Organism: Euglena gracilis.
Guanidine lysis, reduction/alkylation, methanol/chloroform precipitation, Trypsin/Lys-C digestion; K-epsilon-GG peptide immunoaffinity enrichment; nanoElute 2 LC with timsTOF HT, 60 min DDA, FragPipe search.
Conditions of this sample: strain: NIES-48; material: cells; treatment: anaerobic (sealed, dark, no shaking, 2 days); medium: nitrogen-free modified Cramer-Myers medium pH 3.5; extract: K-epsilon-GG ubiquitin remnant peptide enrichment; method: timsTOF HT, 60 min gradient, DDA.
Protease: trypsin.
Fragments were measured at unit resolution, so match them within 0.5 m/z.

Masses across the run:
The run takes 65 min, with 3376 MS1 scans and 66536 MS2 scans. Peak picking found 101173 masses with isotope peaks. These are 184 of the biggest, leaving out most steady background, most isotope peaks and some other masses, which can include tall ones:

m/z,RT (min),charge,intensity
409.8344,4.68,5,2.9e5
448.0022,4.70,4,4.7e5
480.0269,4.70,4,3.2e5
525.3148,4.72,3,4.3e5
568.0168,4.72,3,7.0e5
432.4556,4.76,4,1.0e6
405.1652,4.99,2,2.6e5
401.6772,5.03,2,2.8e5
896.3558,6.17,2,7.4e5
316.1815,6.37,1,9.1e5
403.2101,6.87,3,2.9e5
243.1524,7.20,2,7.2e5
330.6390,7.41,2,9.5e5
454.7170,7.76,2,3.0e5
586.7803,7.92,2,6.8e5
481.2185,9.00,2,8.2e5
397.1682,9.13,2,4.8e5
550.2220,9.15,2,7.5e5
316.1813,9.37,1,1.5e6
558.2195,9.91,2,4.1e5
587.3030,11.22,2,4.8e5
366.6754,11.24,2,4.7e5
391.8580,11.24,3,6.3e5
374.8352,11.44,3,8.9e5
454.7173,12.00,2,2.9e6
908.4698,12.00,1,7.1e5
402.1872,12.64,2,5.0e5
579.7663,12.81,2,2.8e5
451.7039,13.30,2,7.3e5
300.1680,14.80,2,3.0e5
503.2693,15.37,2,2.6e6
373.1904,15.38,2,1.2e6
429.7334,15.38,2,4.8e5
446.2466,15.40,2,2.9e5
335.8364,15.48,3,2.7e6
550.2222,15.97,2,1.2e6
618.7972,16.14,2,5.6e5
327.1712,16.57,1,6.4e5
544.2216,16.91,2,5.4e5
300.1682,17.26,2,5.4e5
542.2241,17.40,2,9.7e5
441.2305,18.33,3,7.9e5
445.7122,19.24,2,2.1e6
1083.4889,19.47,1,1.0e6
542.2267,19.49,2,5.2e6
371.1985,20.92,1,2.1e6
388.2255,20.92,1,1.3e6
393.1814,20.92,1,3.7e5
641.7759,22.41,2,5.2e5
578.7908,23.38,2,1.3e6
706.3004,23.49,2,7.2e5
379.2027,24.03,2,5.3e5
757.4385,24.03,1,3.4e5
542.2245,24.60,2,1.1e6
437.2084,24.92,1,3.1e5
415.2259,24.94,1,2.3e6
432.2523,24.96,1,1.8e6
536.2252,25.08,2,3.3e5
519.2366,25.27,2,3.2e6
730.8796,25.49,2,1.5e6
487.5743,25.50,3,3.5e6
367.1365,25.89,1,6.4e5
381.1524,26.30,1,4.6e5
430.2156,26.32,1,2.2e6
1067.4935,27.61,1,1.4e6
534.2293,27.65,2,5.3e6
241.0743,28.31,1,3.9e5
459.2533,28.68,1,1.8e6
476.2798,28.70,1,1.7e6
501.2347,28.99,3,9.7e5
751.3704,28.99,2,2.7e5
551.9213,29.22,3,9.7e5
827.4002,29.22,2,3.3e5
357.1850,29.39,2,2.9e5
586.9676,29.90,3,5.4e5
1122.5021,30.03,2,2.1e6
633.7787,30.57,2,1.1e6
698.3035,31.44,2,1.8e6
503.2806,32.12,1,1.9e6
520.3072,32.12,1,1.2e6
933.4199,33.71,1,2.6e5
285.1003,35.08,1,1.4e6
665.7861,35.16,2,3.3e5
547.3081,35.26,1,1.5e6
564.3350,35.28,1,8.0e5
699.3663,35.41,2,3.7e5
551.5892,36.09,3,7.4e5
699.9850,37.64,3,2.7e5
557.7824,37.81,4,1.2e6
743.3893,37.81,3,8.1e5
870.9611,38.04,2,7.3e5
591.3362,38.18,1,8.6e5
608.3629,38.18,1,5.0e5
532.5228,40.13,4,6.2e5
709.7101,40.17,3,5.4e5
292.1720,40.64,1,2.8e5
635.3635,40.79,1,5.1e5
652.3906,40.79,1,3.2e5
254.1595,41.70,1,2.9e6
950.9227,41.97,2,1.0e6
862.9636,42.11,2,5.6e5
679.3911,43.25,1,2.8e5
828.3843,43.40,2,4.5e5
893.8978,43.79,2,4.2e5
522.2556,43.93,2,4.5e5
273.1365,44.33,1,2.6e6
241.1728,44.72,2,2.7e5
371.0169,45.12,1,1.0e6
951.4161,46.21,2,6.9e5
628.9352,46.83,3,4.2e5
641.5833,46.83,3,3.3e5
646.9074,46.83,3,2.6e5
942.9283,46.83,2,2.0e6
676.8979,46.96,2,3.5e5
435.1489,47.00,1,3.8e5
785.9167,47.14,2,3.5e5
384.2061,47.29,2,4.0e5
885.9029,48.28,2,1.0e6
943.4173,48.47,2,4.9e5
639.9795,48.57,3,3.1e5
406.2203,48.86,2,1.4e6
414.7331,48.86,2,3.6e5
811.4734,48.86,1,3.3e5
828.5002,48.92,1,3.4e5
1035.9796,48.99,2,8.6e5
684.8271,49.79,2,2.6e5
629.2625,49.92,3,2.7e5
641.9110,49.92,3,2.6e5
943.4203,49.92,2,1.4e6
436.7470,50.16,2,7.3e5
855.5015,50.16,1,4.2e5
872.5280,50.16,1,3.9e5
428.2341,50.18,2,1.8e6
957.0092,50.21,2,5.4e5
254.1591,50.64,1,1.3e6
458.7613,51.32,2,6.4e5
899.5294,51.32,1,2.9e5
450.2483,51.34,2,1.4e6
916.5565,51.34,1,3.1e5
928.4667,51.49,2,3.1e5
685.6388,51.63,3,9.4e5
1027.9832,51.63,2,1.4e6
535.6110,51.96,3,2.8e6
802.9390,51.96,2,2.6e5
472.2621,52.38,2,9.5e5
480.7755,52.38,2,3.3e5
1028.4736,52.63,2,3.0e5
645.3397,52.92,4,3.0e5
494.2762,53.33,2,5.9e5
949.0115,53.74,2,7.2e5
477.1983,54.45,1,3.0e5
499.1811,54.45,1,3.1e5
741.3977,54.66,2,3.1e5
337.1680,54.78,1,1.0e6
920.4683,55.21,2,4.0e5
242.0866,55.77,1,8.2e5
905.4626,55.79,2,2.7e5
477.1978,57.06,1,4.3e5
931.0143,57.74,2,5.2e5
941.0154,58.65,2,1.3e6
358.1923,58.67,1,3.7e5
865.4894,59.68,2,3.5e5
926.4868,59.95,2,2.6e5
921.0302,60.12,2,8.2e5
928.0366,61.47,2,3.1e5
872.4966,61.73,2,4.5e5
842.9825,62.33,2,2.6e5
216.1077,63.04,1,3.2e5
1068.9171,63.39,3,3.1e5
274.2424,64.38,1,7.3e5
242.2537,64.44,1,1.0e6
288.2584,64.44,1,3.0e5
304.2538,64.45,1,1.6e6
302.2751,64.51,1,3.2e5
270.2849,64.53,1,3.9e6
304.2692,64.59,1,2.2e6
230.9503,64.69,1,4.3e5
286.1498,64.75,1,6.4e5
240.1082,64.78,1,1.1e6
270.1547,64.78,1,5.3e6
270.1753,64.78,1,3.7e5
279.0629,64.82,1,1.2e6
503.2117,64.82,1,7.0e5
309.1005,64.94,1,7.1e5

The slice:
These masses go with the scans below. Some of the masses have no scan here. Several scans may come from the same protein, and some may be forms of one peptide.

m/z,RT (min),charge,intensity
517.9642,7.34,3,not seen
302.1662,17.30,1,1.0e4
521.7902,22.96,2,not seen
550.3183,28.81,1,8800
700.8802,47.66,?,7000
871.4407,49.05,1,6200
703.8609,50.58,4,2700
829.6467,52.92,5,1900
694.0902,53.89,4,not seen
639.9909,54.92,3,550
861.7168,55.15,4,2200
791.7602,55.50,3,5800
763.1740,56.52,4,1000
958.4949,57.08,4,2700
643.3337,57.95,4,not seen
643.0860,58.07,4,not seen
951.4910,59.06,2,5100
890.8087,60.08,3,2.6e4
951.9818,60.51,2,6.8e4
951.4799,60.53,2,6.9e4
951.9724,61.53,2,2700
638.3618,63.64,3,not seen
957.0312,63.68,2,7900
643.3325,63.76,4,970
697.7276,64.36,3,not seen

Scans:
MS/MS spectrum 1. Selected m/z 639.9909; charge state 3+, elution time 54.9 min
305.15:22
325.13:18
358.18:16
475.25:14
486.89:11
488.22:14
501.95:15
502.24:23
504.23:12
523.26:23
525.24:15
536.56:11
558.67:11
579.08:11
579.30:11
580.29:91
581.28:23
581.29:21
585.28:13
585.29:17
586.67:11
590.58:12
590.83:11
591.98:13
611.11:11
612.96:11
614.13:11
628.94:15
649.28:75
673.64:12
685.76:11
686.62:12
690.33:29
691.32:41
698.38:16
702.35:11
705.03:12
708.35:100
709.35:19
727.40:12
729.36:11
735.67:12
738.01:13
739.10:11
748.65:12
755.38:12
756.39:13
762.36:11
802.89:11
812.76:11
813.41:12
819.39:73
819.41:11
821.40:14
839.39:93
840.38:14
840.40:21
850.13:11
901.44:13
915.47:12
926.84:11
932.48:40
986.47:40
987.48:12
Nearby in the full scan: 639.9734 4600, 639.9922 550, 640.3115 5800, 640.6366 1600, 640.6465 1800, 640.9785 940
Matched peaks: 305.15 -> y3 +TGK; 523.26 -> y5 +FA; 580.29 -> y6 +G; 708.35 -> y7 +Q; 839.39 -> y8 +M; 986.47 -> y9 +F; 502.24 -> b5; 649.28 -> b6 +M[+15.9949]; 762.36 -> b7 +L; 819.39 -> b8 +G; 932.48 -> b9 +L; 698.38 -> b13 2+; 358.18 -> y4-H2O; 690.33 -> y7-H2O; 691.32 -> y7-NH3; 821.40 -> y8-H2O; 581.28 -> y6 iso1; 709.35 -> y7 iso1; 840.38 -> y8 iso1; 987.48 -> y9 iso1
What it could be:
1. LAM[+15.9949]LGM[+15.9949]LGLFMQGFATGK [0.99]

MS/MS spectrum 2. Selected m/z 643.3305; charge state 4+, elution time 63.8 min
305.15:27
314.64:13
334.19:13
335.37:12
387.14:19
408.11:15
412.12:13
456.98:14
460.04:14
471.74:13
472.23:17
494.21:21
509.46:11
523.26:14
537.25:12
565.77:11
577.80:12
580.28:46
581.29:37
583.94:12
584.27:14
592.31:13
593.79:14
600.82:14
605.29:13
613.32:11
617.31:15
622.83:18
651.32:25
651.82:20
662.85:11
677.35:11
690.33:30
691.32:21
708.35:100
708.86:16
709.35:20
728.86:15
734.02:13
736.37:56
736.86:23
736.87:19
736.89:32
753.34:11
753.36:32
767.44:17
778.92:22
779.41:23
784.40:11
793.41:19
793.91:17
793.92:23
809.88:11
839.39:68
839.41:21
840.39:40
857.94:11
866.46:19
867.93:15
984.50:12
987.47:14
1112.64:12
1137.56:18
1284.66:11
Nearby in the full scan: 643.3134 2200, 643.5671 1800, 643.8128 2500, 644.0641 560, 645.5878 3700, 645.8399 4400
Compared with scan 1, the neutral mass is about 652.34 Da heavier. Shared peaks include that scan's y3, y5, y6, y7 and y8.
Matched peaks: 305.15 -> y3 +TGK; 523.26 -> y5 +FA; 580.28 -> y6 +G; 708.35 -> y7 +Q; 839.39 -> y8 +M; 472.23 -> b4; 651.32 -> b12 2+; 736.37 -> b14 2+ +LG; 793.41 -> b15 2+ +L; 866.46 -> b16 2+ +F; 690.33 -> y7-H2O
What it could be:
1. EVKN[+0.9840]GRLAMLGMLGLFMQGFATGK [0.60]

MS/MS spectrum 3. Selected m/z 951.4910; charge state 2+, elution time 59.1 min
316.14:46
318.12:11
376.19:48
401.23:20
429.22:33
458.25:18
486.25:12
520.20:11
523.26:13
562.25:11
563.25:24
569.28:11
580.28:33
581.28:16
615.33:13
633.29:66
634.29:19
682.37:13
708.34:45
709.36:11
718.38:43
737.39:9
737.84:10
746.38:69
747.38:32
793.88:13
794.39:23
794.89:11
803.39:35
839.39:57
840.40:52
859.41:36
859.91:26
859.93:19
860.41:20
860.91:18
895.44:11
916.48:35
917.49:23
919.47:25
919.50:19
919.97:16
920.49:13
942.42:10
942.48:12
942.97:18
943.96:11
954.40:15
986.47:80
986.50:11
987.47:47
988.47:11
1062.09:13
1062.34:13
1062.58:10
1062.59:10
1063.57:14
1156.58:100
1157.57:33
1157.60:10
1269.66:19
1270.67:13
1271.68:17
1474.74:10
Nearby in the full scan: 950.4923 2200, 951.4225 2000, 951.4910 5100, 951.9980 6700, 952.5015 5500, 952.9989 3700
Against scan 1, this peptide measures about 15.98 Da lighter. The peaks in common include scan 1's y5, y6, y7, y8 and y9. Shifted by that mass: that scan's b5 to 486.25, b6 to 633.29, b7 to 746.38, b8 to 803.39, b9 to 916.48.
Matched peaks: 376.19 -> y4; 523.26 -> y5 +F; 580.28 -> y6 +G; 708.34 -> y7 +Q; 839.39 -> y8 +M; 986.47 -> y9 +F; 1156.58 -> y11 +GL; 1269.66 -> y12 +L; 737.39 -> y14 2+ +GM[+15.9949]; 793.88 -> y15 2+ +L; 859.41 -> y16 2+ +M; 316.14 -> b3 +LAM; 429.22 -> b4 +L; 486.25 -> b5 +G; 633.29 -> b6 +M[+15.9949]; 746.38 -> b7 +L; 803.39 -> b8 +G; 916.48 -> b9 +L; 1063.57 -> b10 +F; 562.25 -> y6-H2O; 563.25 -> y6-NH3; 615.33 -> b6-H2O; 401.23 -> a4; 458.25 -> a5; 718.38 -> a7; 942.48 -> prec-H2O 2+; 581.28 -> y6 iso1; 634.29 -> b6 iso1; 709.36 -> y7 iso1; 747.38 -> b7 iso1; 917.49 -> b9 iso1; 1157.57 -> y11 iso1; 1270.67 -> y12 iso1
What it could be:
1. LAMLGM[+15.9949]LGLFMQGFATGK [0.99]

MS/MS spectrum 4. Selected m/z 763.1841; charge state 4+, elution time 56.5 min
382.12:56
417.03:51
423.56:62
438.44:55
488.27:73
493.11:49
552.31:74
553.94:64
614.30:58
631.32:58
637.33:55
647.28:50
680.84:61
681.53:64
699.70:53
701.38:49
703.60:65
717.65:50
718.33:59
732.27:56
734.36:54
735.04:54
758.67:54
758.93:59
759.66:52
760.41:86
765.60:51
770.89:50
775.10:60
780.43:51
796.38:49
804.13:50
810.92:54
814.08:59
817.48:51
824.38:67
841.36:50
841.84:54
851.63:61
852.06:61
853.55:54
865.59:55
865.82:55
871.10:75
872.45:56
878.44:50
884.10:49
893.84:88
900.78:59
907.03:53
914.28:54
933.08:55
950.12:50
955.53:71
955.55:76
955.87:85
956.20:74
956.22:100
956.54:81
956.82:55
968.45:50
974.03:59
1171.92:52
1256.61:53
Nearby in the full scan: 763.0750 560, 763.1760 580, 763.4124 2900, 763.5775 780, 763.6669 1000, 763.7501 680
Matched peaks: no assignments
What it could be: no reliable match

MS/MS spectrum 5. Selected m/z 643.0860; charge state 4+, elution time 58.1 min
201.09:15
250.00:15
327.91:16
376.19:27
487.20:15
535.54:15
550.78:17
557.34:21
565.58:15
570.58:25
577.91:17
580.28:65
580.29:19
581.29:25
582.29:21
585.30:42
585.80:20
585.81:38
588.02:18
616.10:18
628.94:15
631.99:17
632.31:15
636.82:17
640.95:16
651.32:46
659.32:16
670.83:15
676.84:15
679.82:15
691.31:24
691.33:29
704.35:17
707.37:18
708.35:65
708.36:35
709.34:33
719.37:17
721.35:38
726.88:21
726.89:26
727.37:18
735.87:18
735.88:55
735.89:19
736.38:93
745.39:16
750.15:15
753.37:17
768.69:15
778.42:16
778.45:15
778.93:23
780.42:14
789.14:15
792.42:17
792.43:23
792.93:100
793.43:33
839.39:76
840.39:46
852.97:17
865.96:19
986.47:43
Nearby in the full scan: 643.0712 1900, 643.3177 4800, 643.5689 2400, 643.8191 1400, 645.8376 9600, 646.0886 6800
Relative to scan 1, this peptide measures about 651.36 Da heavier. Recurring here: scan 1's y6, y7, y8 and y9.
Matched peaks: 376.19 -> y4; 580.28 -> y6 +GF; 708.35 -> y7 +Q; 839.39 -> y8 +M; 986.47 -> y9 +F; 585.30 -> b11 2+; 651.32 -> b12 2+ +M; 707.37 -> b13 2+ +L; 736.38 -> b14 2+ +G; 792.93 -> b15 2+ +L; 865.96 -> b16 2+ +F; 691.33 -> y7-NH3; 780.42 -> b7-NH3; 726.89 -> b14-H2O 2+; 201.09 -> a2; 840.39 -> y8 iso1
What it could be:
1. EVKNGRLAMLGMLGLFMQGFATGK [0.90]

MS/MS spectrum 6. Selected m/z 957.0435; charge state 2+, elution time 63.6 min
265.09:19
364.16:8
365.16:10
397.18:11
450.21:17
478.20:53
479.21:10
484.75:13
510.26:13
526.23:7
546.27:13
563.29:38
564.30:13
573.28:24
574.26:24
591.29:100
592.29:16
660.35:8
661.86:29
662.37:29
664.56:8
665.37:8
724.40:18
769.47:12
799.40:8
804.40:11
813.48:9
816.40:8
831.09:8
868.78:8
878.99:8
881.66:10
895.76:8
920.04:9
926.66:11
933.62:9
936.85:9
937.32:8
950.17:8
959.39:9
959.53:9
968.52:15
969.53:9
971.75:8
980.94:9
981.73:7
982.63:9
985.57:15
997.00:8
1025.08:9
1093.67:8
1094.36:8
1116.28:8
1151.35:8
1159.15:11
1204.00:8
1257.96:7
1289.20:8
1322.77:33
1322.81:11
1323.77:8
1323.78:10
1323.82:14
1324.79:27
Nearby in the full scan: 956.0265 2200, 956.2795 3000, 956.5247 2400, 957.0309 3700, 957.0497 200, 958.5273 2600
Matched peaks: 397.18 -> y3 +YSK; 510.26 -> y4 +I; 724.40 -> y6 +TI; 1322.77 -> y12; 661.86 -> y12 2+; 265.09 -> b2 +TY; 364.16 -> b3 +V; 478.20 -> b4 +N; 591.29 -> b5 +L; 816.40 -> b8 +PGA; 573.28 -> b5-H2O; 574.26 -> b5-NH3; 799.40 -> b8-NH3; 450.21 -> a4; 563.29 -> a5; 660.35 -> a6; 479.21 -> b4 iso1; 592.29 -> b5 iso1
What it could be:
1. TYVNLPGAILFTIIYSK [0.99]

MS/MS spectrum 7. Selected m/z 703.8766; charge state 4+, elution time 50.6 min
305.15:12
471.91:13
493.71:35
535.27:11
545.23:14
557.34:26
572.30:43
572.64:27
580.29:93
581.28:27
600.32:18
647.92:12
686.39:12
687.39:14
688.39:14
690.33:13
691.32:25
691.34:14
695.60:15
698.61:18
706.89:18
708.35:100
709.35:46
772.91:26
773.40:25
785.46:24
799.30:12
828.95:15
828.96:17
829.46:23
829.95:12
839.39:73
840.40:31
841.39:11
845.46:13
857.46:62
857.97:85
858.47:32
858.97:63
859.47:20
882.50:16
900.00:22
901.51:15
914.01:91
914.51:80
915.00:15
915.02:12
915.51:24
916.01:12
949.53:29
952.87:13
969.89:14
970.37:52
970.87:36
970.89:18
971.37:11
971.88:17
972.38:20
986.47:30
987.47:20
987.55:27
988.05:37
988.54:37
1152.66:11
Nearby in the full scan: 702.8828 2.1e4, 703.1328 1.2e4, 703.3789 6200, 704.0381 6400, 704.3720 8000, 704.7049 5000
Compared with scan 1, this peptide measures about 894.53 Da heavier. The peaks in common include scan 1's y3, y6, y7, y8 and y9.
Matched peaks: 305.15 -> y3 +TGK; 580.29 -> y6 +GFA; 708.35 -> y7 +Q; 839.39 -> y8 +M; 986.47 -> y9 +F; 493.71 -> y9 2+; 706.89 -> b13 2+; 772.91 -> b14 2+ +M; 829.46 -> b15 2+ +L; 857.97 -> b16 2+ +G; 572.30 -> b16 3+; 914.01 -> b17 2+ +L; 988.05 -> b18 2+ +F; 690.33 -> y7-H2O; 691.32 -> y7-NH3; 581.28 -> y6 iso1; 709.35 -> y7 iso1; 840.40 -> y8 iso1
What it could be:
1. VKEVKNGRLAM[+15.9949]LGMLGLFMQGFATGK [0.85]
2. VKEVKNGRLAMLGM[+15.9949]LGLFMQGFATGK [0.10]

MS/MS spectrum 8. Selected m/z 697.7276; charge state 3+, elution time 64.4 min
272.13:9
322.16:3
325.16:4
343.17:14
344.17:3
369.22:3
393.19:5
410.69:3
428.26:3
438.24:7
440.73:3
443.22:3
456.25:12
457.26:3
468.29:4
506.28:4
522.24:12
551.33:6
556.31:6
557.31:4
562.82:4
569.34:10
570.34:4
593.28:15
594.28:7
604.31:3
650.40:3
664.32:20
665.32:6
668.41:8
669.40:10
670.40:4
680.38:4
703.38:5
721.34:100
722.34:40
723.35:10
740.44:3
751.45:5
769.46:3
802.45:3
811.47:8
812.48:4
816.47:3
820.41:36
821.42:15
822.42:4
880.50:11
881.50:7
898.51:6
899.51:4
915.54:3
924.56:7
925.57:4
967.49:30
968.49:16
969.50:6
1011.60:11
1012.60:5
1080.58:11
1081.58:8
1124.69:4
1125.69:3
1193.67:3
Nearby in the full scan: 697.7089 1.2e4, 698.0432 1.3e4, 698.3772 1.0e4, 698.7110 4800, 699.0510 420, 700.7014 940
Matched peaks: 322.16 -> y2 +FR; 393.19 -> y3 +A; 522.24 -> y4 +E; 593.28 -> y5 +A; 664.32 -> y6 +A; 721.34 -> y7 +G; 820.41 -> y8 +V; 410.69 -> y8 2+; 967.49 -> y9 +F; 1080.58 -> y10 +L; 1193.67 -> y11 +I; 272.13 -> b3 +SIA; 343.17 -> b4 +A; 456.25 -> b5 +I; 569.34 -> b6 +L; 668.41 -> b7 +V; 769.46 -> b8 +T; 898.51 -> b9 +E; 1011.60 -> b10 +I; 506.28 -> b10 2+; 1124.69 -> b11 +L; 562.82 -> b11 2+; 802.45 -> y8-H2O; 325.16 -> b4-H2O; 438.24 -> b5-H2O; 551.33 -> b6-H2O; 650.40 -> b7-H2O; 751.45 -> b8-H2O; 880.50 -> b9-H2O; 428.26 -> a5; 457.26 -> b5 iso1; 570.34 -> b6 iso1; 594.28 -> y5 iso1; 665.32 -> y6 iso1; 722.34 -> y7 iso1; 821.42 -> y8 iso1; 881.50 -> b9-H2O iso1; 899.51 -> b9 iso1; 968.49 -> y9 iso1; 1012.60 -> b10 iso1; 1081.58 -> y10 iso1; 1125.69 -> b11 iso1
What it could be:
1. SIAAILVTEILFVGAAEAFR [0.99]

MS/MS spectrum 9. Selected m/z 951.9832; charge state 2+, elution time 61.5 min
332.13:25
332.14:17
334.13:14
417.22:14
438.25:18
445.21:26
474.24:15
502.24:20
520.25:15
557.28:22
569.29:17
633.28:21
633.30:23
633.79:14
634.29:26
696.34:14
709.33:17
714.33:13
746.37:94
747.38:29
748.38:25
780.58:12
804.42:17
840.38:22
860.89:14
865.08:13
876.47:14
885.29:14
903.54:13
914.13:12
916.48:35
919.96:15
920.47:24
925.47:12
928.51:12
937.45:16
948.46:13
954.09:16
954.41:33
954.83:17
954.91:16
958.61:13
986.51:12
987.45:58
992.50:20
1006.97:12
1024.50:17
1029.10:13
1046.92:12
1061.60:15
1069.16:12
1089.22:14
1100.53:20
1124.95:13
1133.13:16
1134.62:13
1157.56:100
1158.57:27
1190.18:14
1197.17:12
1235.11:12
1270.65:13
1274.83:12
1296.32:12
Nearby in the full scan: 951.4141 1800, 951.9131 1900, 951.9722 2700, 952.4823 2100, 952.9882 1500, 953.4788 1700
Compared with scan 3, this peptide measures about 0.98 Da heavier. Recurring here: scan 3's b6, b7 and b9.
Matched peaks: 709.33 -> y7; 840.38 -> y8 +M; 987.45 -> y9 +F; 1100.53 -> y10 +L; 1157.56 -> y11 +G; 1270.65 -> y12 +L; 332.13 -> b3 +LAM[+15.9949]; 445.21 -> b4 +L; 502.24 -> b5 +G; 633.30 -> b6 +M; 746.37 -> b7 +L; 916.48 -> b9 +GL; 417.22 -> a4; 474.24 -> a5; 747.38 -> b7 iso1; 1158.57 -> y11 iso1
What it could be:
1. LAM[+15.9949]LGMLGLFMQ[+0.9840]GFATGK [0.80]
2. LAMLGM[+15.9949]LGLFMQ[+0.9840]GFATGK [0.10]

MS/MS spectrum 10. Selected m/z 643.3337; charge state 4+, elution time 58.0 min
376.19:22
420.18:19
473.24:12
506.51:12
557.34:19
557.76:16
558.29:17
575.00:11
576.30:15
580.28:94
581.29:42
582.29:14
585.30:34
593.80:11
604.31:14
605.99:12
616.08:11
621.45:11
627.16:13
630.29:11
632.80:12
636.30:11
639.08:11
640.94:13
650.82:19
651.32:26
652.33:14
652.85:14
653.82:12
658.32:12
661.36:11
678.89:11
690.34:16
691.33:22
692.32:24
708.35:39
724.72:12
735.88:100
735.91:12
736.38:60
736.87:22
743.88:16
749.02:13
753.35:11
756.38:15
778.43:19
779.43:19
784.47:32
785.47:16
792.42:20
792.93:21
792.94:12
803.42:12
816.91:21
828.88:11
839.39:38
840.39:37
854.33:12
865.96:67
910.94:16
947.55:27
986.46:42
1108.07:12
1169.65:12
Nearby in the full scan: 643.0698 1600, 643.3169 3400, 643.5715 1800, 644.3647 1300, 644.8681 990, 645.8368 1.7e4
Matched peaks: 376.19 -> y4; 580.28 -> y6 +GF; 708.35 -> y7 +Q; 839.39 -> y8 +M; 420.18 -> y8 2+; 986.46 -> y9 +F; 1169.65 -> b11; 585.30 -> b11 2+; 651.32 -> b12 2+ +M; 735.88 -> b14 2+ +LG; 792.93 -> b15 2+ +L; 865.96 -> b16 2+ +F; 690.34 -> y7-H2O; 691.33 -> y7-NH3; 779.43 -> b7-H2O; 581.29 -> y6 iso1
What it could be:
1. EVKNGRLAMLGMLGLFMQGFATGK selected as M+1 [0.50]
2. EVKN[+0.9840]GRLAMLGMLGLFMQGFATGK [0.25]

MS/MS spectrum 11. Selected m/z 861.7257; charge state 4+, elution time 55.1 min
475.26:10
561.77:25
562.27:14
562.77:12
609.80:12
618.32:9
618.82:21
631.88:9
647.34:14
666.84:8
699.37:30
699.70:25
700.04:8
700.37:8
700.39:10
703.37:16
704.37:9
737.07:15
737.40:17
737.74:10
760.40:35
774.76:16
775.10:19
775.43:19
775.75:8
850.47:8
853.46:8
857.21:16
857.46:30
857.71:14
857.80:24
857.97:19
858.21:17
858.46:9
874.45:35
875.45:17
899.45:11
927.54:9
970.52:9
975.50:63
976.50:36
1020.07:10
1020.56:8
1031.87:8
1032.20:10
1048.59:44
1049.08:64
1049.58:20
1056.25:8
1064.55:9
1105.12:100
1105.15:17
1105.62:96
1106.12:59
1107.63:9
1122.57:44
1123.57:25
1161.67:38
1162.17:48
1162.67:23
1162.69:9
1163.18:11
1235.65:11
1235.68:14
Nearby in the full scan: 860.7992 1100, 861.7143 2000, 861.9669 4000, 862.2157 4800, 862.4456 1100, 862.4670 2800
Matched peaks: 475.26 -> y4; 703.37 -> y6 +DL; 760.40 -> y7 +G; 874.45 -> y8 +N; 975.50 -> y9 +T; 1122.57 -> y10 +F; 1235.68 -> y11 +I; 970.52 -> b17 2+; 1020.07 -> b18 2+ +V; 1049.08 -> b19 2+ +G; 1105.12 -> b20 2+ +L; 1162.17 -> b21 2+ +I; 899.45 -> b7-H2O; 704.37 -> y6 iso1; 875.45 -> y8 iso1; 976.50 -> y9 iso1; 1123.57 -> y10 iso1
What it could be:
1. NELLYQRLVREGLLAGNVGLIFTNGDLNTIK [0.90]

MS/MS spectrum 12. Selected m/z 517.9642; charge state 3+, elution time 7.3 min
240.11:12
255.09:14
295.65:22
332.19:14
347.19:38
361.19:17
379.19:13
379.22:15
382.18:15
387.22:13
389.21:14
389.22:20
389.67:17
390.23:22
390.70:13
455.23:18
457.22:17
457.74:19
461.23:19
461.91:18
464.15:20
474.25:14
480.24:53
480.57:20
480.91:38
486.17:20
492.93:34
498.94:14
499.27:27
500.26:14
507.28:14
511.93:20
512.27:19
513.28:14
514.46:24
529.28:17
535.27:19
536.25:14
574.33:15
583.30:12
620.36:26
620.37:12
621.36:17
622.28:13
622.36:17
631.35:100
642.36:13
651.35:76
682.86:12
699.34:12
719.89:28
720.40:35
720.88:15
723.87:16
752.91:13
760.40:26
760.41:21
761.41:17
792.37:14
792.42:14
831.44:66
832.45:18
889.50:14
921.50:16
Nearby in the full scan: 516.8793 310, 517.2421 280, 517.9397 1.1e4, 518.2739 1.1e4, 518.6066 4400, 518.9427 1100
Matched peaks: 389.22 -> y2 +K[+114.0429]K; 631.35 -> y4 +LE; 760.40 -> y5 +E; 831.44 -> y6 +A; 651.35 -> y10 2+; 720.40 -> y11 2+ +H; 480.24 -> y11 3+; 379.22 -> b3 +IHK; 507.28 -> b4 +Q; 620.36 -> b5 +L; 792.37 -> b7 +TA; 921.50 -> b8 +E; 461.23 -> b8 2+; 361.19 -> b6 2+ or b3-H2O; 512.27 -> prec-H2O 3+; 832.45 -> y6 iso1
What it could be:
1. IHKQLTAELEK[+114.0429]K [0.95]

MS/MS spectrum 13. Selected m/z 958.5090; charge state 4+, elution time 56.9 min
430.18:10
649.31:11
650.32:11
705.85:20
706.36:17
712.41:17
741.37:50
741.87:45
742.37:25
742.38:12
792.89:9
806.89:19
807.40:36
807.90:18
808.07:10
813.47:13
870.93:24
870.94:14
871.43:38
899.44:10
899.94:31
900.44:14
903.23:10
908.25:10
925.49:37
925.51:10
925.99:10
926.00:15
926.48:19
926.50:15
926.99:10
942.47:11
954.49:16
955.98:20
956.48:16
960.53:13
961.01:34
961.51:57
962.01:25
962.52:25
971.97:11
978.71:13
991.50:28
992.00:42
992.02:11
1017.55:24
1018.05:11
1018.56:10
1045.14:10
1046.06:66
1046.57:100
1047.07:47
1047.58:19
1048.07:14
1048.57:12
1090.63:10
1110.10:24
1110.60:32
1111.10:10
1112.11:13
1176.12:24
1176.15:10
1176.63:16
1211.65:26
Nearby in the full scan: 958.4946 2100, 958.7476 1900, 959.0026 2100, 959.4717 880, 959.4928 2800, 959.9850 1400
Matched peaks: 712.41 -> y7; 813.47 -> y8 +T; 926.50 -> y9 +I; 925.49 -> y17 2+; 961.51 -> y18 2+ +A; 1017.55 -> y19 2+ +L; 1046.57 -> y20 2+ +G; 1110.60 -> y21 2+ +Q; 649.31 -> b12 2+; 705.85 -> b13 2+ +I; 741.37 -> b14 2+ +A; 807.40 -> b15 2+ +M; 870.93 -> b16 2+ +Q; 899.94 -> b17 2+ +G; 955.98 -> b18 2+ +L; 992.00 -> b19 2+ +A
What it could be:
1. AALEHPDFVIGFIAMQGLAPAHPNLMYITPGVQLAK [0.90]

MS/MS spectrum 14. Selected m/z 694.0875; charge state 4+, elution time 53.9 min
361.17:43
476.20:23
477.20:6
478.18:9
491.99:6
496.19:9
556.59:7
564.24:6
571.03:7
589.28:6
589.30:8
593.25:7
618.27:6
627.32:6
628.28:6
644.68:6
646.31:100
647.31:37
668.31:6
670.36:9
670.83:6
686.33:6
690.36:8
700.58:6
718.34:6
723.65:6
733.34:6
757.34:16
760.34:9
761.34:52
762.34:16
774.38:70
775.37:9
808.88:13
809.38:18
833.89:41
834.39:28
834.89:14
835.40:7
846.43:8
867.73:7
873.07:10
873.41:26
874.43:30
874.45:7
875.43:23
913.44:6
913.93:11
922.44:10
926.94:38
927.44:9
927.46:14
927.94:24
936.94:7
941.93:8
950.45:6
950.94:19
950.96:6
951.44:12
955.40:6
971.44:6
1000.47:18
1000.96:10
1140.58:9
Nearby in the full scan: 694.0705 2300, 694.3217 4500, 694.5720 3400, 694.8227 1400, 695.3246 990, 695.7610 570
Matched peaks: 361.17 -> y2 +WR; 476.20 -> y3 +D; 589.30 -> y4 +L; 646.31 -> y5 +G; 774.38 -> y6 +Q; 809.38 -> y12 2+; 950.94 -> y14 2+ +PW; 873.41 -> y21 3+; 496.19 -> b5; 593.25 -> b6 +P; 690.36 -> b7 +P; 761.34 -> b8 +A; 874.43 -> b9 +L; 971.44 -> b10 +P; 833.89 -> b15 2+; 926.94 -> b16 2+ +W; 1000.47 -> b17 2+ +F; 757.34 -> y6-NH3; 478.18 -> b5-H2O; 1140.58 -> b20-H2O 2+; 733.34 -> a8; 846.43 -> a9; 760.34 -> y11 2+ or y18 3+; 477.20 -> y3 iso1; 647.31 -> y5 iso1; 762.34 -> b8 iso1; 775.37 -> y6 iso1
What it could be:
1. GVDSHPPALPWPHFQWFQGLDWR [0.99]

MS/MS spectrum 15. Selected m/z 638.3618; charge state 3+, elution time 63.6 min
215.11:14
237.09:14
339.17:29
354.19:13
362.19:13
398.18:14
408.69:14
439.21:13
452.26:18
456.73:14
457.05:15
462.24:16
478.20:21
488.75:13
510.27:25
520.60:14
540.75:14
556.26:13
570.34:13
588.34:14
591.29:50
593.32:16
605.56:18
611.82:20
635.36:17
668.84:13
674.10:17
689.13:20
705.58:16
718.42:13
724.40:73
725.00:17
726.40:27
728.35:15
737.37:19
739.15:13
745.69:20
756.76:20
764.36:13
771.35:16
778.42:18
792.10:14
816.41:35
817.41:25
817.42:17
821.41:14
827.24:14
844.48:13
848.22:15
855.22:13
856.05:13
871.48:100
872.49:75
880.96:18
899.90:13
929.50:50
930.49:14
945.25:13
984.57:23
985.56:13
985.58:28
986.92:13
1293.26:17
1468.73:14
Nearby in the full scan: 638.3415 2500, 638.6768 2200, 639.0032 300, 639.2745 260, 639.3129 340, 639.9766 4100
The same neutral mass as scan 6, in a different charge state and at about the same time. Shared peaks include that scan's b4, b5, b8, y4 and y6.
Matched peaks: 510.27 -> y4; 724.40 -> y6 +TI; 871.48 -> y7 +F; 984.57 -> y8 +L; 718.42 -> y13 2+; 478.20 -> b4; 591.29 -> b5 +L; 816.41 -> b8 +PGA; 408.69 -> b8 2+; 929.50 -> b9 +I; 728.35 -> b7-NH3; 237.09 -> a2; 930.49 -> b9 iso1; 985.56 -> y8 iso1
What it could be:
1. TYVNLPGAILFTIIYSK [0.99]

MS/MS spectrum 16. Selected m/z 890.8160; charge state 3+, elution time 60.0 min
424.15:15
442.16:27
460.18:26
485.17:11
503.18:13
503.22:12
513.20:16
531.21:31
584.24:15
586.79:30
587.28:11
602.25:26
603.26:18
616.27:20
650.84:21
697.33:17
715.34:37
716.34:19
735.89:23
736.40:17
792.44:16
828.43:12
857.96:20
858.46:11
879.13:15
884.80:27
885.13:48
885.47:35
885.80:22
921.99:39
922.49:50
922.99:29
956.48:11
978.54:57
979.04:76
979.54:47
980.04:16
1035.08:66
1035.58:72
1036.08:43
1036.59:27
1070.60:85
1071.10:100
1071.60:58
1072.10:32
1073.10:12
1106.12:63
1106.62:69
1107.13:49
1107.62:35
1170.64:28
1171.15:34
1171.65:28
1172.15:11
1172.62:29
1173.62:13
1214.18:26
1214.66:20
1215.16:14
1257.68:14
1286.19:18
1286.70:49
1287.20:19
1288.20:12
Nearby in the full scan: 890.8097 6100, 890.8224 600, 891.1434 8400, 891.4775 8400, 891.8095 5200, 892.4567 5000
Matched peaks: 1172.62 -> y10; 586.79 -> y10 2+; 650.84 -> y11 2+ +K; 735.89 -> y13 2+ +GI; 792.44 -> y14 2+ +L; 922.49 -> y16 2+ +QM; 979.04 -> y17 2+ +L; 1035.58 -> y18 2+ +L; 1071.10 -> y19 2+ +A; 1106.62 -> y20 2+ +A; 1170.64 -> y21 2+ +E; 1214.18 -> y22 2+ +S; 1286.19 -> y24 2+ +GS; 460.18 -> b5; 531.21 -> b6 +A; 602.25 -> b7 +A; 715.34 -> b8 +L; 828.43 -> b9 +L; 956.48 -> b10 +Q; 442.16 -> b5-H2O; 513.20 -> b6-H2O; 584.24 -> b7-H2O; 697.33 -> b8-H2O; 503.22 -> a6; 857.96 -> y15 2+ or y24 3+; 1257.68 -> b13 or y23 2+; 885.13 -> prec-H2O 3+; 716.34 -> b8 iso1; 1173.62 -> y10 iso1
What it could be:
1. VGSSEAALLQMLGIKPFFYGMAIVK [0.99]

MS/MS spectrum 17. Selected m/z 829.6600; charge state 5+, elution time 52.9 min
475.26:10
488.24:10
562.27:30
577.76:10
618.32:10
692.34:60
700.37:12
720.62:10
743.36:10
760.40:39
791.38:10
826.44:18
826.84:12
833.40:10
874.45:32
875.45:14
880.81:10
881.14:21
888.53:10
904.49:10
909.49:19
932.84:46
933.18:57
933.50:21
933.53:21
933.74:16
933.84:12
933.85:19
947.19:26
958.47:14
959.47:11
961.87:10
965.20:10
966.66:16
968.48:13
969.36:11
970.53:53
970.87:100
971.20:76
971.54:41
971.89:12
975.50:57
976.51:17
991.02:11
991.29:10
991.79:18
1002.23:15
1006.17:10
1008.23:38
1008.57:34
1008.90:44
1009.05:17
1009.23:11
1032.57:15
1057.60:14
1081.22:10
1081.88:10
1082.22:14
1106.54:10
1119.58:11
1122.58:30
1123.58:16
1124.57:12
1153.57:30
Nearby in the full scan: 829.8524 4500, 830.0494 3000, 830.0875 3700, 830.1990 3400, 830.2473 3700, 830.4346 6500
Compared with scan 11, this peptide measures about 700.39 Da heavier. The peaks in common include that scan's y4, y7, y8, y9 and y10.
Matched peaks: 475.26 -> y4; 760.40 -> y7 +GDL; 874.45 -> y8 +N; 975.50 -> y9 +T; 1122.58 -> y10 +F; 1057.60 -> b10; 933.18 -> b26 3+; 970.87 -> b27 3+ +L; 1008.57 -> b28 3+ +I; 743.36 -> y7-NH3; 958.47 -> y9-NH3; 1153.57 -> b11-NH3; 875.45 -> y8 iso1; 976.51 -> y9 iso1; 1123.58 -> y10 iso1
What it could be:
1. LATGTEKNELLYQRLVREGLLAGNVGLIFTNGDLNTIK [0.90]

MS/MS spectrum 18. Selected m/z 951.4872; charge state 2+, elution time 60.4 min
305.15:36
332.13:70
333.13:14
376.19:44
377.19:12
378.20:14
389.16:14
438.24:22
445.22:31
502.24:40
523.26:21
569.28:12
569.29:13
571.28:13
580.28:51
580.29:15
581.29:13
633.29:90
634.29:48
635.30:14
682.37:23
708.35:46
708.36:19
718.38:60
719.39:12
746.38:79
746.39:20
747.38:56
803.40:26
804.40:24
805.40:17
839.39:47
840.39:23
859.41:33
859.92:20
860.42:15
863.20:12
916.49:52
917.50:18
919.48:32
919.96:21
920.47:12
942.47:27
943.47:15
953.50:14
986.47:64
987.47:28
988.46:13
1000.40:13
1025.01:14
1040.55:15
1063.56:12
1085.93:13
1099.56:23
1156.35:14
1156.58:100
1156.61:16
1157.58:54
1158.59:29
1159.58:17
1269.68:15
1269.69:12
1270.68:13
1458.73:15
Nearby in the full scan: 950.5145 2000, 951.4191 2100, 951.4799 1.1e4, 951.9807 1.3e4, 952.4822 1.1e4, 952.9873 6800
Same precursor as scan 3. A modification may sit on another residue here, which would move the fragments between the two sites. The peaks in common include scan 3's y5, y6, y7, y8, y9, y11, y12 and y16 2+.
Matched peaks: 305.15 -> y3 +TGK; 376.19 -> y4 +A; 523.26 -> y5 +F; 580.28 -> y6 +G; 708.35 -> y7 +Q; 839.39 -> y8 +M; 986.47 -> y9 +F; 1099.56 -> y10 +L; 1156.58 -> y11 +G; 1269.68 -> y12 +L; 859.41 -> y16 2+; 332.13 -> b3 +LAM[+15.9949]; 445.22 -> b4 +L; 502.24 -> b5 +G; 633.29 -> b6 +M; 746.38 -> b7 +L; 803.40 -> b8 +G; 916.49 -> b9 +L; 1063.56 -> b10 +F; 718.38 -> a7; 942.47 -> prec-H2O 2+; 377.19 -> y4 iso1; 634.29 -> b6 iso1; 840.39 -> y8 iso1; 917.50 -> b9 iso1; 987.47 -> y9 iso1
What it could be:
1. LAM[+15.9949]LGMLGLFMQGFATGK [0.95]
2. LAMLGM[+15.9949]LGLFMQGFATGK [0.05]

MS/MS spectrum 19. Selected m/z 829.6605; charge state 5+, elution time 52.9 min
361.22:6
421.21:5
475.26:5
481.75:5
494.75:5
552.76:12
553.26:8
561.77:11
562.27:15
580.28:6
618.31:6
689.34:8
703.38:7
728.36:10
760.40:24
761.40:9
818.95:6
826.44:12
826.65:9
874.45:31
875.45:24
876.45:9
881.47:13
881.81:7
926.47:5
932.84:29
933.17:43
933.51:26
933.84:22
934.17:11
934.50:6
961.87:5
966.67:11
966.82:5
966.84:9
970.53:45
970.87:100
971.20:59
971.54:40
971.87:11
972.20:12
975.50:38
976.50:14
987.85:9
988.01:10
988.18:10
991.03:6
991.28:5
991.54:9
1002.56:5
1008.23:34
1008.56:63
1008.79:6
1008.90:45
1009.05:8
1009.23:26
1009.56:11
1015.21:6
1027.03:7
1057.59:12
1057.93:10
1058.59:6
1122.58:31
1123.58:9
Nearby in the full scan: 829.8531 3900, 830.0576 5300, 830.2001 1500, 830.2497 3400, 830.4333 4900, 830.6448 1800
Same precursor as scan 17 and at about the same time. The peaks in common include that scan's b26 3+, b27 3+, b28 3+, y4, y7, y8, y9 and y10.
Matched peaks: 361.22 -> y3 +TIK; 475.26 -> y4 +N; 703.38 -> y6 +DL; 760.40 -> y7 +G; 874.45 -> y8 +N; 975.50 -> y9 +T; 1122.58 -> y10 +F; 561.77 -> y10 2+; 618.31 -> y11 2+ +I; 1057.59 -> b10; 933.17 -> b26 3+; 970.87 -> b27 3+ +L; 1008.56 -> b28 3+ +I; 926.47 -> b9-H2O; 826.44 -> prec-H2O 5+; 761.40 -> y7 iso1; 976.50 -> y9 iso1; 1123.58 -> y10 iso1
What it could be:
1. LATGTEKNELLYQRLVREGLLAGNVGLIFTNGDLNTIK [0.90]

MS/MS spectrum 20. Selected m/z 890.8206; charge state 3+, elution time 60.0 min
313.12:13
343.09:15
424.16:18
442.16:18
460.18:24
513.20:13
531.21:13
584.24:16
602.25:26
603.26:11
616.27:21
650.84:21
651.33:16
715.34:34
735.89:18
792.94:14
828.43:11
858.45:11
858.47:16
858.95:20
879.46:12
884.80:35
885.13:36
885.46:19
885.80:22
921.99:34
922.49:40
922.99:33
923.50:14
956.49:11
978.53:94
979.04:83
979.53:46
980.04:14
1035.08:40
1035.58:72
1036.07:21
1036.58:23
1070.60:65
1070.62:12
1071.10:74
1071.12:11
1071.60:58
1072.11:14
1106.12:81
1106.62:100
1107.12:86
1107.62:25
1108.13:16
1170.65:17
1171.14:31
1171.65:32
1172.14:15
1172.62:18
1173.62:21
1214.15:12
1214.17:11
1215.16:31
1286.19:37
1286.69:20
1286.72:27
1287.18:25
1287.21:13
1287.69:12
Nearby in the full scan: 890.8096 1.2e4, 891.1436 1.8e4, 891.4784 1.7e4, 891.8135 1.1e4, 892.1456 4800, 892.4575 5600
Same precursor as scan 16 and at about the same time. Recurring here: that scan's y13 2+, y14 2+, y16 2+, y18 2+, y19 2+, y20 2+, y22 2+ and y24 2+.
Matched peaks: 650.84 -> y11 2+; 735.89 -> y13 2+ +GI; 792.94 -> y14 2+ +L; 922.49 -> y16 2+ +QM; 978.53 -> y17 2+ +L; 1035.58 -> y18 2+ +L; 1071.10 -> y19 2+ +A; 1106.62 -> y20 2+ +A; 1171.14 -> y21 2+ +E; 1214.15 -> y22 2+ +S; 1286.19 -> y24 2+ +GS; 460.18 -> b5; 531.21 -> b6 +A; 602.25 -> b7 +A; 715.34 -> b8 +L; 828.43 -> b9 +L; 956.49 -> b10 +Q; 313.12 -> b4-H2O; 442.16 -> b5-H2O; 513.20 -> b6-H2O; 584.24 -> b7-H2O; 885.13 -> prec-H2O 3+; 603.26 -> b7 iso1
What it could be:
1. VGSSEAALLQMLGIKPFFYGMAIVK [0.99]

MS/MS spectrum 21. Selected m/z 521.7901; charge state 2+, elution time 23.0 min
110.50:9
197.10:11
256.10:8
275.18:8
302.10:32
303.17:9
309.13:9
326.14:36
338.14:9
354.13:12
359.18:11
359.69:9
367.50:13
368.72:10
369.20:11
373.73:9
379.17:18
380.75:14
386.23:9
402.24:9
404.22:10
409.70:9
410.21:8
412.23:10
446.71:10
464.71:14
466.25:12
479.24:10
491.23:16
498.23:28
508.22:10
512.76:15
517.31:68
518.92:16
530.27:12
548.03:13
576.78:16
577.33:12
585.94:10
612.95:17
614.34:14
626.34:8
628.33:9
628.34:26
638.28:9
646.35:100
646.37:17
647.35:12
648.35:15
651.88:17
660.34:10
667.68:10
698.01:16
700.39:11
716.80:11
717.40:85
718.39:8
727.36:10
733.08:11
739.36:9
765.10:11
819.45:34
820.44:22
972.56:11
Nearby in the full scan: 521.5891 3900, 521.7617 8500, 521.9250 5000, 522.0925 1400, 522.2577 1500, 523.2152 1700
Matched peaks: 275.18 -> y2 +KK; 404.22 -> y3 +E; 517.31 -> y4 +L; 646.35 -> y5 +E; 717.40 -> y6 +A; 359.18 -> y6 2+; 409.70 -> y7 2+ +T; 466.25 -> y8 2+ +L; 326.14 -> b3 +[-17.0265]-QLT; 386.23 -> y3-H2O; 628.34 -> y5-H2O; 700.39 -> y6-NH3; 309.13 -> b3-NH3; 379.17 -> b4-H2O; 508.22 -> b5-H2O; 197.10 -> a2; 512.76 -> prec-H2O 2+; 718.39 -> y6 iso1
What it could be:
1. [-17.0265]-QLTAELEKK [0.99]

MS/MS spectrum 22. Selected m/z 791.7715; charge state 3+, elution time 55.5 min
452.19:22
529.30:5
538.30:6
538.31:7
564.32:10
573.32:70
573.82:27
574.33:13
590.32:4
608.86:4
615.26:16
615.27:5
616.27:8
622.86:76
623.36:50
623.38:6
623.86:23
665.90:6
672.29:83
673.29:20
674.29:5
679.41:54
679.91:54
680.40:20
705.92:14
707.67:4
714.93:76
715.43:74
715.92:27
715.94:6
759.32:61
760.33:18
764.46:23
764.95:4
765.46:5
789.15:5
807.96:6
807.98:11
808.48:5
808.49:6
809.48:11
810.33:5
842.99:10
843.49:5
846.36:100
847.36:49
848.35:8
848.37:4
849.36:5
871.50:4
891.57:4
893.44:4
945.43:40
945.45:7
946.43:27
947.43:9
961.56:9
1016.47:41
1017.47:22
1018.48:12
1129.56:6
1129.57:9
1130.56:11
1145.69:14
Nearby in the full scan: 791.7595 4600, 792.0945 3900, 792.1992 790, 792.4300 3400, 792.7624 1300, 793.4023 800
Matched peaks: 452.19 -> y3 +YNR; 615.26 -> y4 +Y; 672.29 -> y5 +G; 759.32 -> y6 +S; 846.36 -> y7 +S; 945.43 -> y8 +V; 1016.47 -> y9 +A; 1129.57 -> y10 +I; 1130.56 -> y21 2+; 1145.69 -> b11; 573.32 -> b11 2+; 622.86 -> b12 2+ +V; 679.91 -> b13 2+ +I; 714.93 -> b14 2+ +A; 764.46 -> b15 2+ +V; 807.98 -> b16 2+ +S; 843.49 -> b8-NH3; 564.32 -> b11-H2O 2+; 705.92 -> b14-H2O 2+; 842.99 -> b17-NH3 2+ or b17-H2O 2+; 961.56 -> b9 or b19 2+; 673.29 -> y5 iso1; 760.33 -> y6 iso1; 847.36 -> y7 iso1; 1017.47 -> y9 iso1
What it could be:
1. LLGYKTIATLAVIAVSSGYYNR [0.99]

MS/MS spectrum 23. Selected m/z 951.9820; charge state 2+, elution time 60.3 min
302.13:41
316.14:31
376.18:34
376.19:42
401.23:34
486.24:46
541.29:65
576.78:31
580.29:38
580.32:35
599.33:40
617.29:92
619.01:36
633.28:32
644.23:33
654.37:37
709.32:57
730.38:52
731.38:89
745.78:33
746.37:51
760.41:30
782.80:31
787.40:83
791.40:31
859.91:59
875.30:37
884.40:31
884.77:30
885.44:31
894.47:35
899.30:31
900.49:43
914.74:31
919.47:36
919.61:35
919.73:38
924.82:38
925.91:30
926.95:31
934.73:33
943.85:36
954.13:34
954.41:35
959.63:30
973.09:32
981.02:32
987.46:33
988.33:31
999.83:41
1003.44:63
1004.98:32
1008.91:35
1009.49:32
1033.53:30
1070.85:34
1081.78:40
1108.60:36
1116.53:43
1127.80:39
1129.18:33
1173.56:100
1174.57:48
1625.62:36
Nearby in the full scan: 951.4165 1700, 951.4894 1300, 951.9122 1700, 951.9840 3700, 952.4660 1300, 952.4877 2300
Compared with scan 3, the neutral mass is about 0.98 Da heavier. Shared peaks include scan 3's b3, b5, y4, y6 and y16 2+.
Matched peaks: 376.19 -> y4; 580.29 -> y6 +GF; 709.32 -> y7 +Q[+0.9840]; 1003.44 -> y9 +FM[+15.9949]; 1116.53 -> y10 +L; 1173.56 -> y11 +G; 859.91 -> y16 2+; 316.14 -> b3 +LAM; 486.24 -> b5 +LG; 617.29 -> b6 +M; 730.38 -> b7 +L; 787.40 -> b8 +G; 900.49 -> b9 +L; 599.33 -> b6-H2O; 1174.57 -> y11 iso1
What it could be:
1. LAMLGMLGLFM[+15.9949]Q[+0.9840]GFATGK [0.98]

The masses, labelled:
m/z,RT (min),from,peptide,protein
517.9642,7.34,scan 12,IHKQLTAELEK[+114.0429]K,40S ribosomal protein S7 (A0A7L5NT10)
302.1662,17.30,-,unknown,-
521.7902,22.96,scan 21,[-17.0265]-QLTAELEKK,40S ribosomal protein S7 (A0A7L5NT10)
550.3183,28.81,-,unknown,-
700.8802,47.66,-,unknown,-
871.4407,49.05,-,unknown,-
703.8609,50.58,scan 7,VKEVKNGRLAM[+15.9949]LGMLGLFMQGFATGK (site uncertain),Chloroplast light-harvesting complex II protein Lhcbm3 (A4QPH9)
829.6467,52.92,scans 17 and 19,LATGTEKNELLYQRLVREGLLAGNVGLIFTNGDLNTIK,60S large subunit ribosomal protein uL10 (A0A7L5NT17)
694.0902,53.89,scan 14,GVDSHPPALPWPHFQWFQGLDWR,"Cytochrome c1, heme protein (P20114)"
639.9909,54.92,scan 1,LAM[+15.9949]LGM[+15.9949]LGLFMQGFATGK,Chloroplast light-harvesting complex II protein Lhcbm3 (A4QPH9)
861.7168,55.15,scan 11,NELLYQRLVREGLLAGNVGLIFTNGDLNTIK,60S large subunit ribosomal protein uL10 (A0A7L5NT17)
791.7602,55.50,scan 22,LLGYKTIATLAVIAVSSGYYNR,"Cytochrome c1, heme protein (P20114)"
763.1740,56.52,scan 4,unknown,-
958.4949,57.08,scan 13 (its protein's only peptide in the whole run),AALEHPDFVIGFIAMQGLAPAHPNLMYITPGVQLAK,OPRT-OMPDC (rests on one peptide)
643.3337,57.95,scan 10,EVKNGRLAMLGMLGLFMQGFATGK selected as M+1 (only a guess),"Chloroplast light-harvesting complex II protein Lhcbm3 (A4QPH9), if the peptide is right"
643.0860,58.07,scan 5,EVKNGRLAMLGMLGLFMQGFATGK,Chloroplast light-harvesting complex II protein Lhcbm3 (A4QPH9)
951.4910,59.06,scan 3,LAMLGM[+15.9949]LGLFMQGFATGK,Chloroplast light-harvesting complex II protein Lhcbm3 (A4QPH9)
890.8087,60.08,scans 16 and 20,VGSSEAALLQMLGIKPFFYGMAIVK,60S large subunit ribosomal protein uL10 (A0A7L5NT17)
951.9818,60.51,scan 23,LAMLGMLGLFM[+15.9949]Q[+0.9840]GFATGK,Chloroplast light-harvesting complex II protein Lhcbm3 (A4QPH9)
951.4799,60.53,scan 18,LAM[+15.9949]LGMLGLFMQGFATGK (site uncertain),Chloroplast light-harvesting complex II protein Lhcbm3 (A4QPH9)
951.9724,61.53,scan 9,LAM[+15.9949]LGMLGLFMQ[+0.9840]GFATGK (site uncertain),Chloroplast light-harvesting complex II protein Lhcbm3 (A4QPH9)
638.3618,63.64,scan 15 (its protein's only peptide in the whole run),TYVNLPGAILFTIIYSK,"ADP,ATP carrier protein (E6Y2N7) (rests on one peptide)"
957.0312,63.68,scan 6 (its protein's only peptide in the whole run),TYVNLPGAILFTIIYSK,"ADP,ATP carrier protein (E6Y2N7) (rests on one peptide)"
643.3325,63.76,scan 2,EVKN[+0.9840]GRLAMLGMLGLFMQGFATGK (uncertain),"Chloroplast light-harvesting complex II protein Lhcbm3 (A4QPH9), if the peptide is right"
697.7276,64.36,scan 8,SIAAILVTEILFVGAAEAFR,Chloroplast light-harvesting complex II protein Lhcbm3 (A4QPH9)

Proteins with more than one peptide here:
- Scans 1, 3, 5, 7, 8, 9, 18 and 23: 4 peptides of Chloroplast light-harvesting complex II protein Lhcbm3 (A4QPH9, Euglena gracilis). These scans cover residues 34-59 and 212-231 of its 244 residues. Scans 2 and 10 may belong here too.
- Scans 11, 16, 17, 19 and 20: 3 peptides of 60S large subunit ribosomal protein uL10 (A0A7L5NT17, Euglena gracilis). These scans cover residues 90-127 and 195-219 of its 348 residues.
- Scans 12 and 21: 2 peptides of 40S ribosomal protein S7 (A0A7L5NT10, Euglena gracilis). These scans cover residues 81-92 of its 200 residues.
- Scans 14 and 22: 2 peptides of Cytochrome c1, heme protein (P20114, Euglena gracilis). These scans cover residues 1-23 and 202-223 of its 243 residues.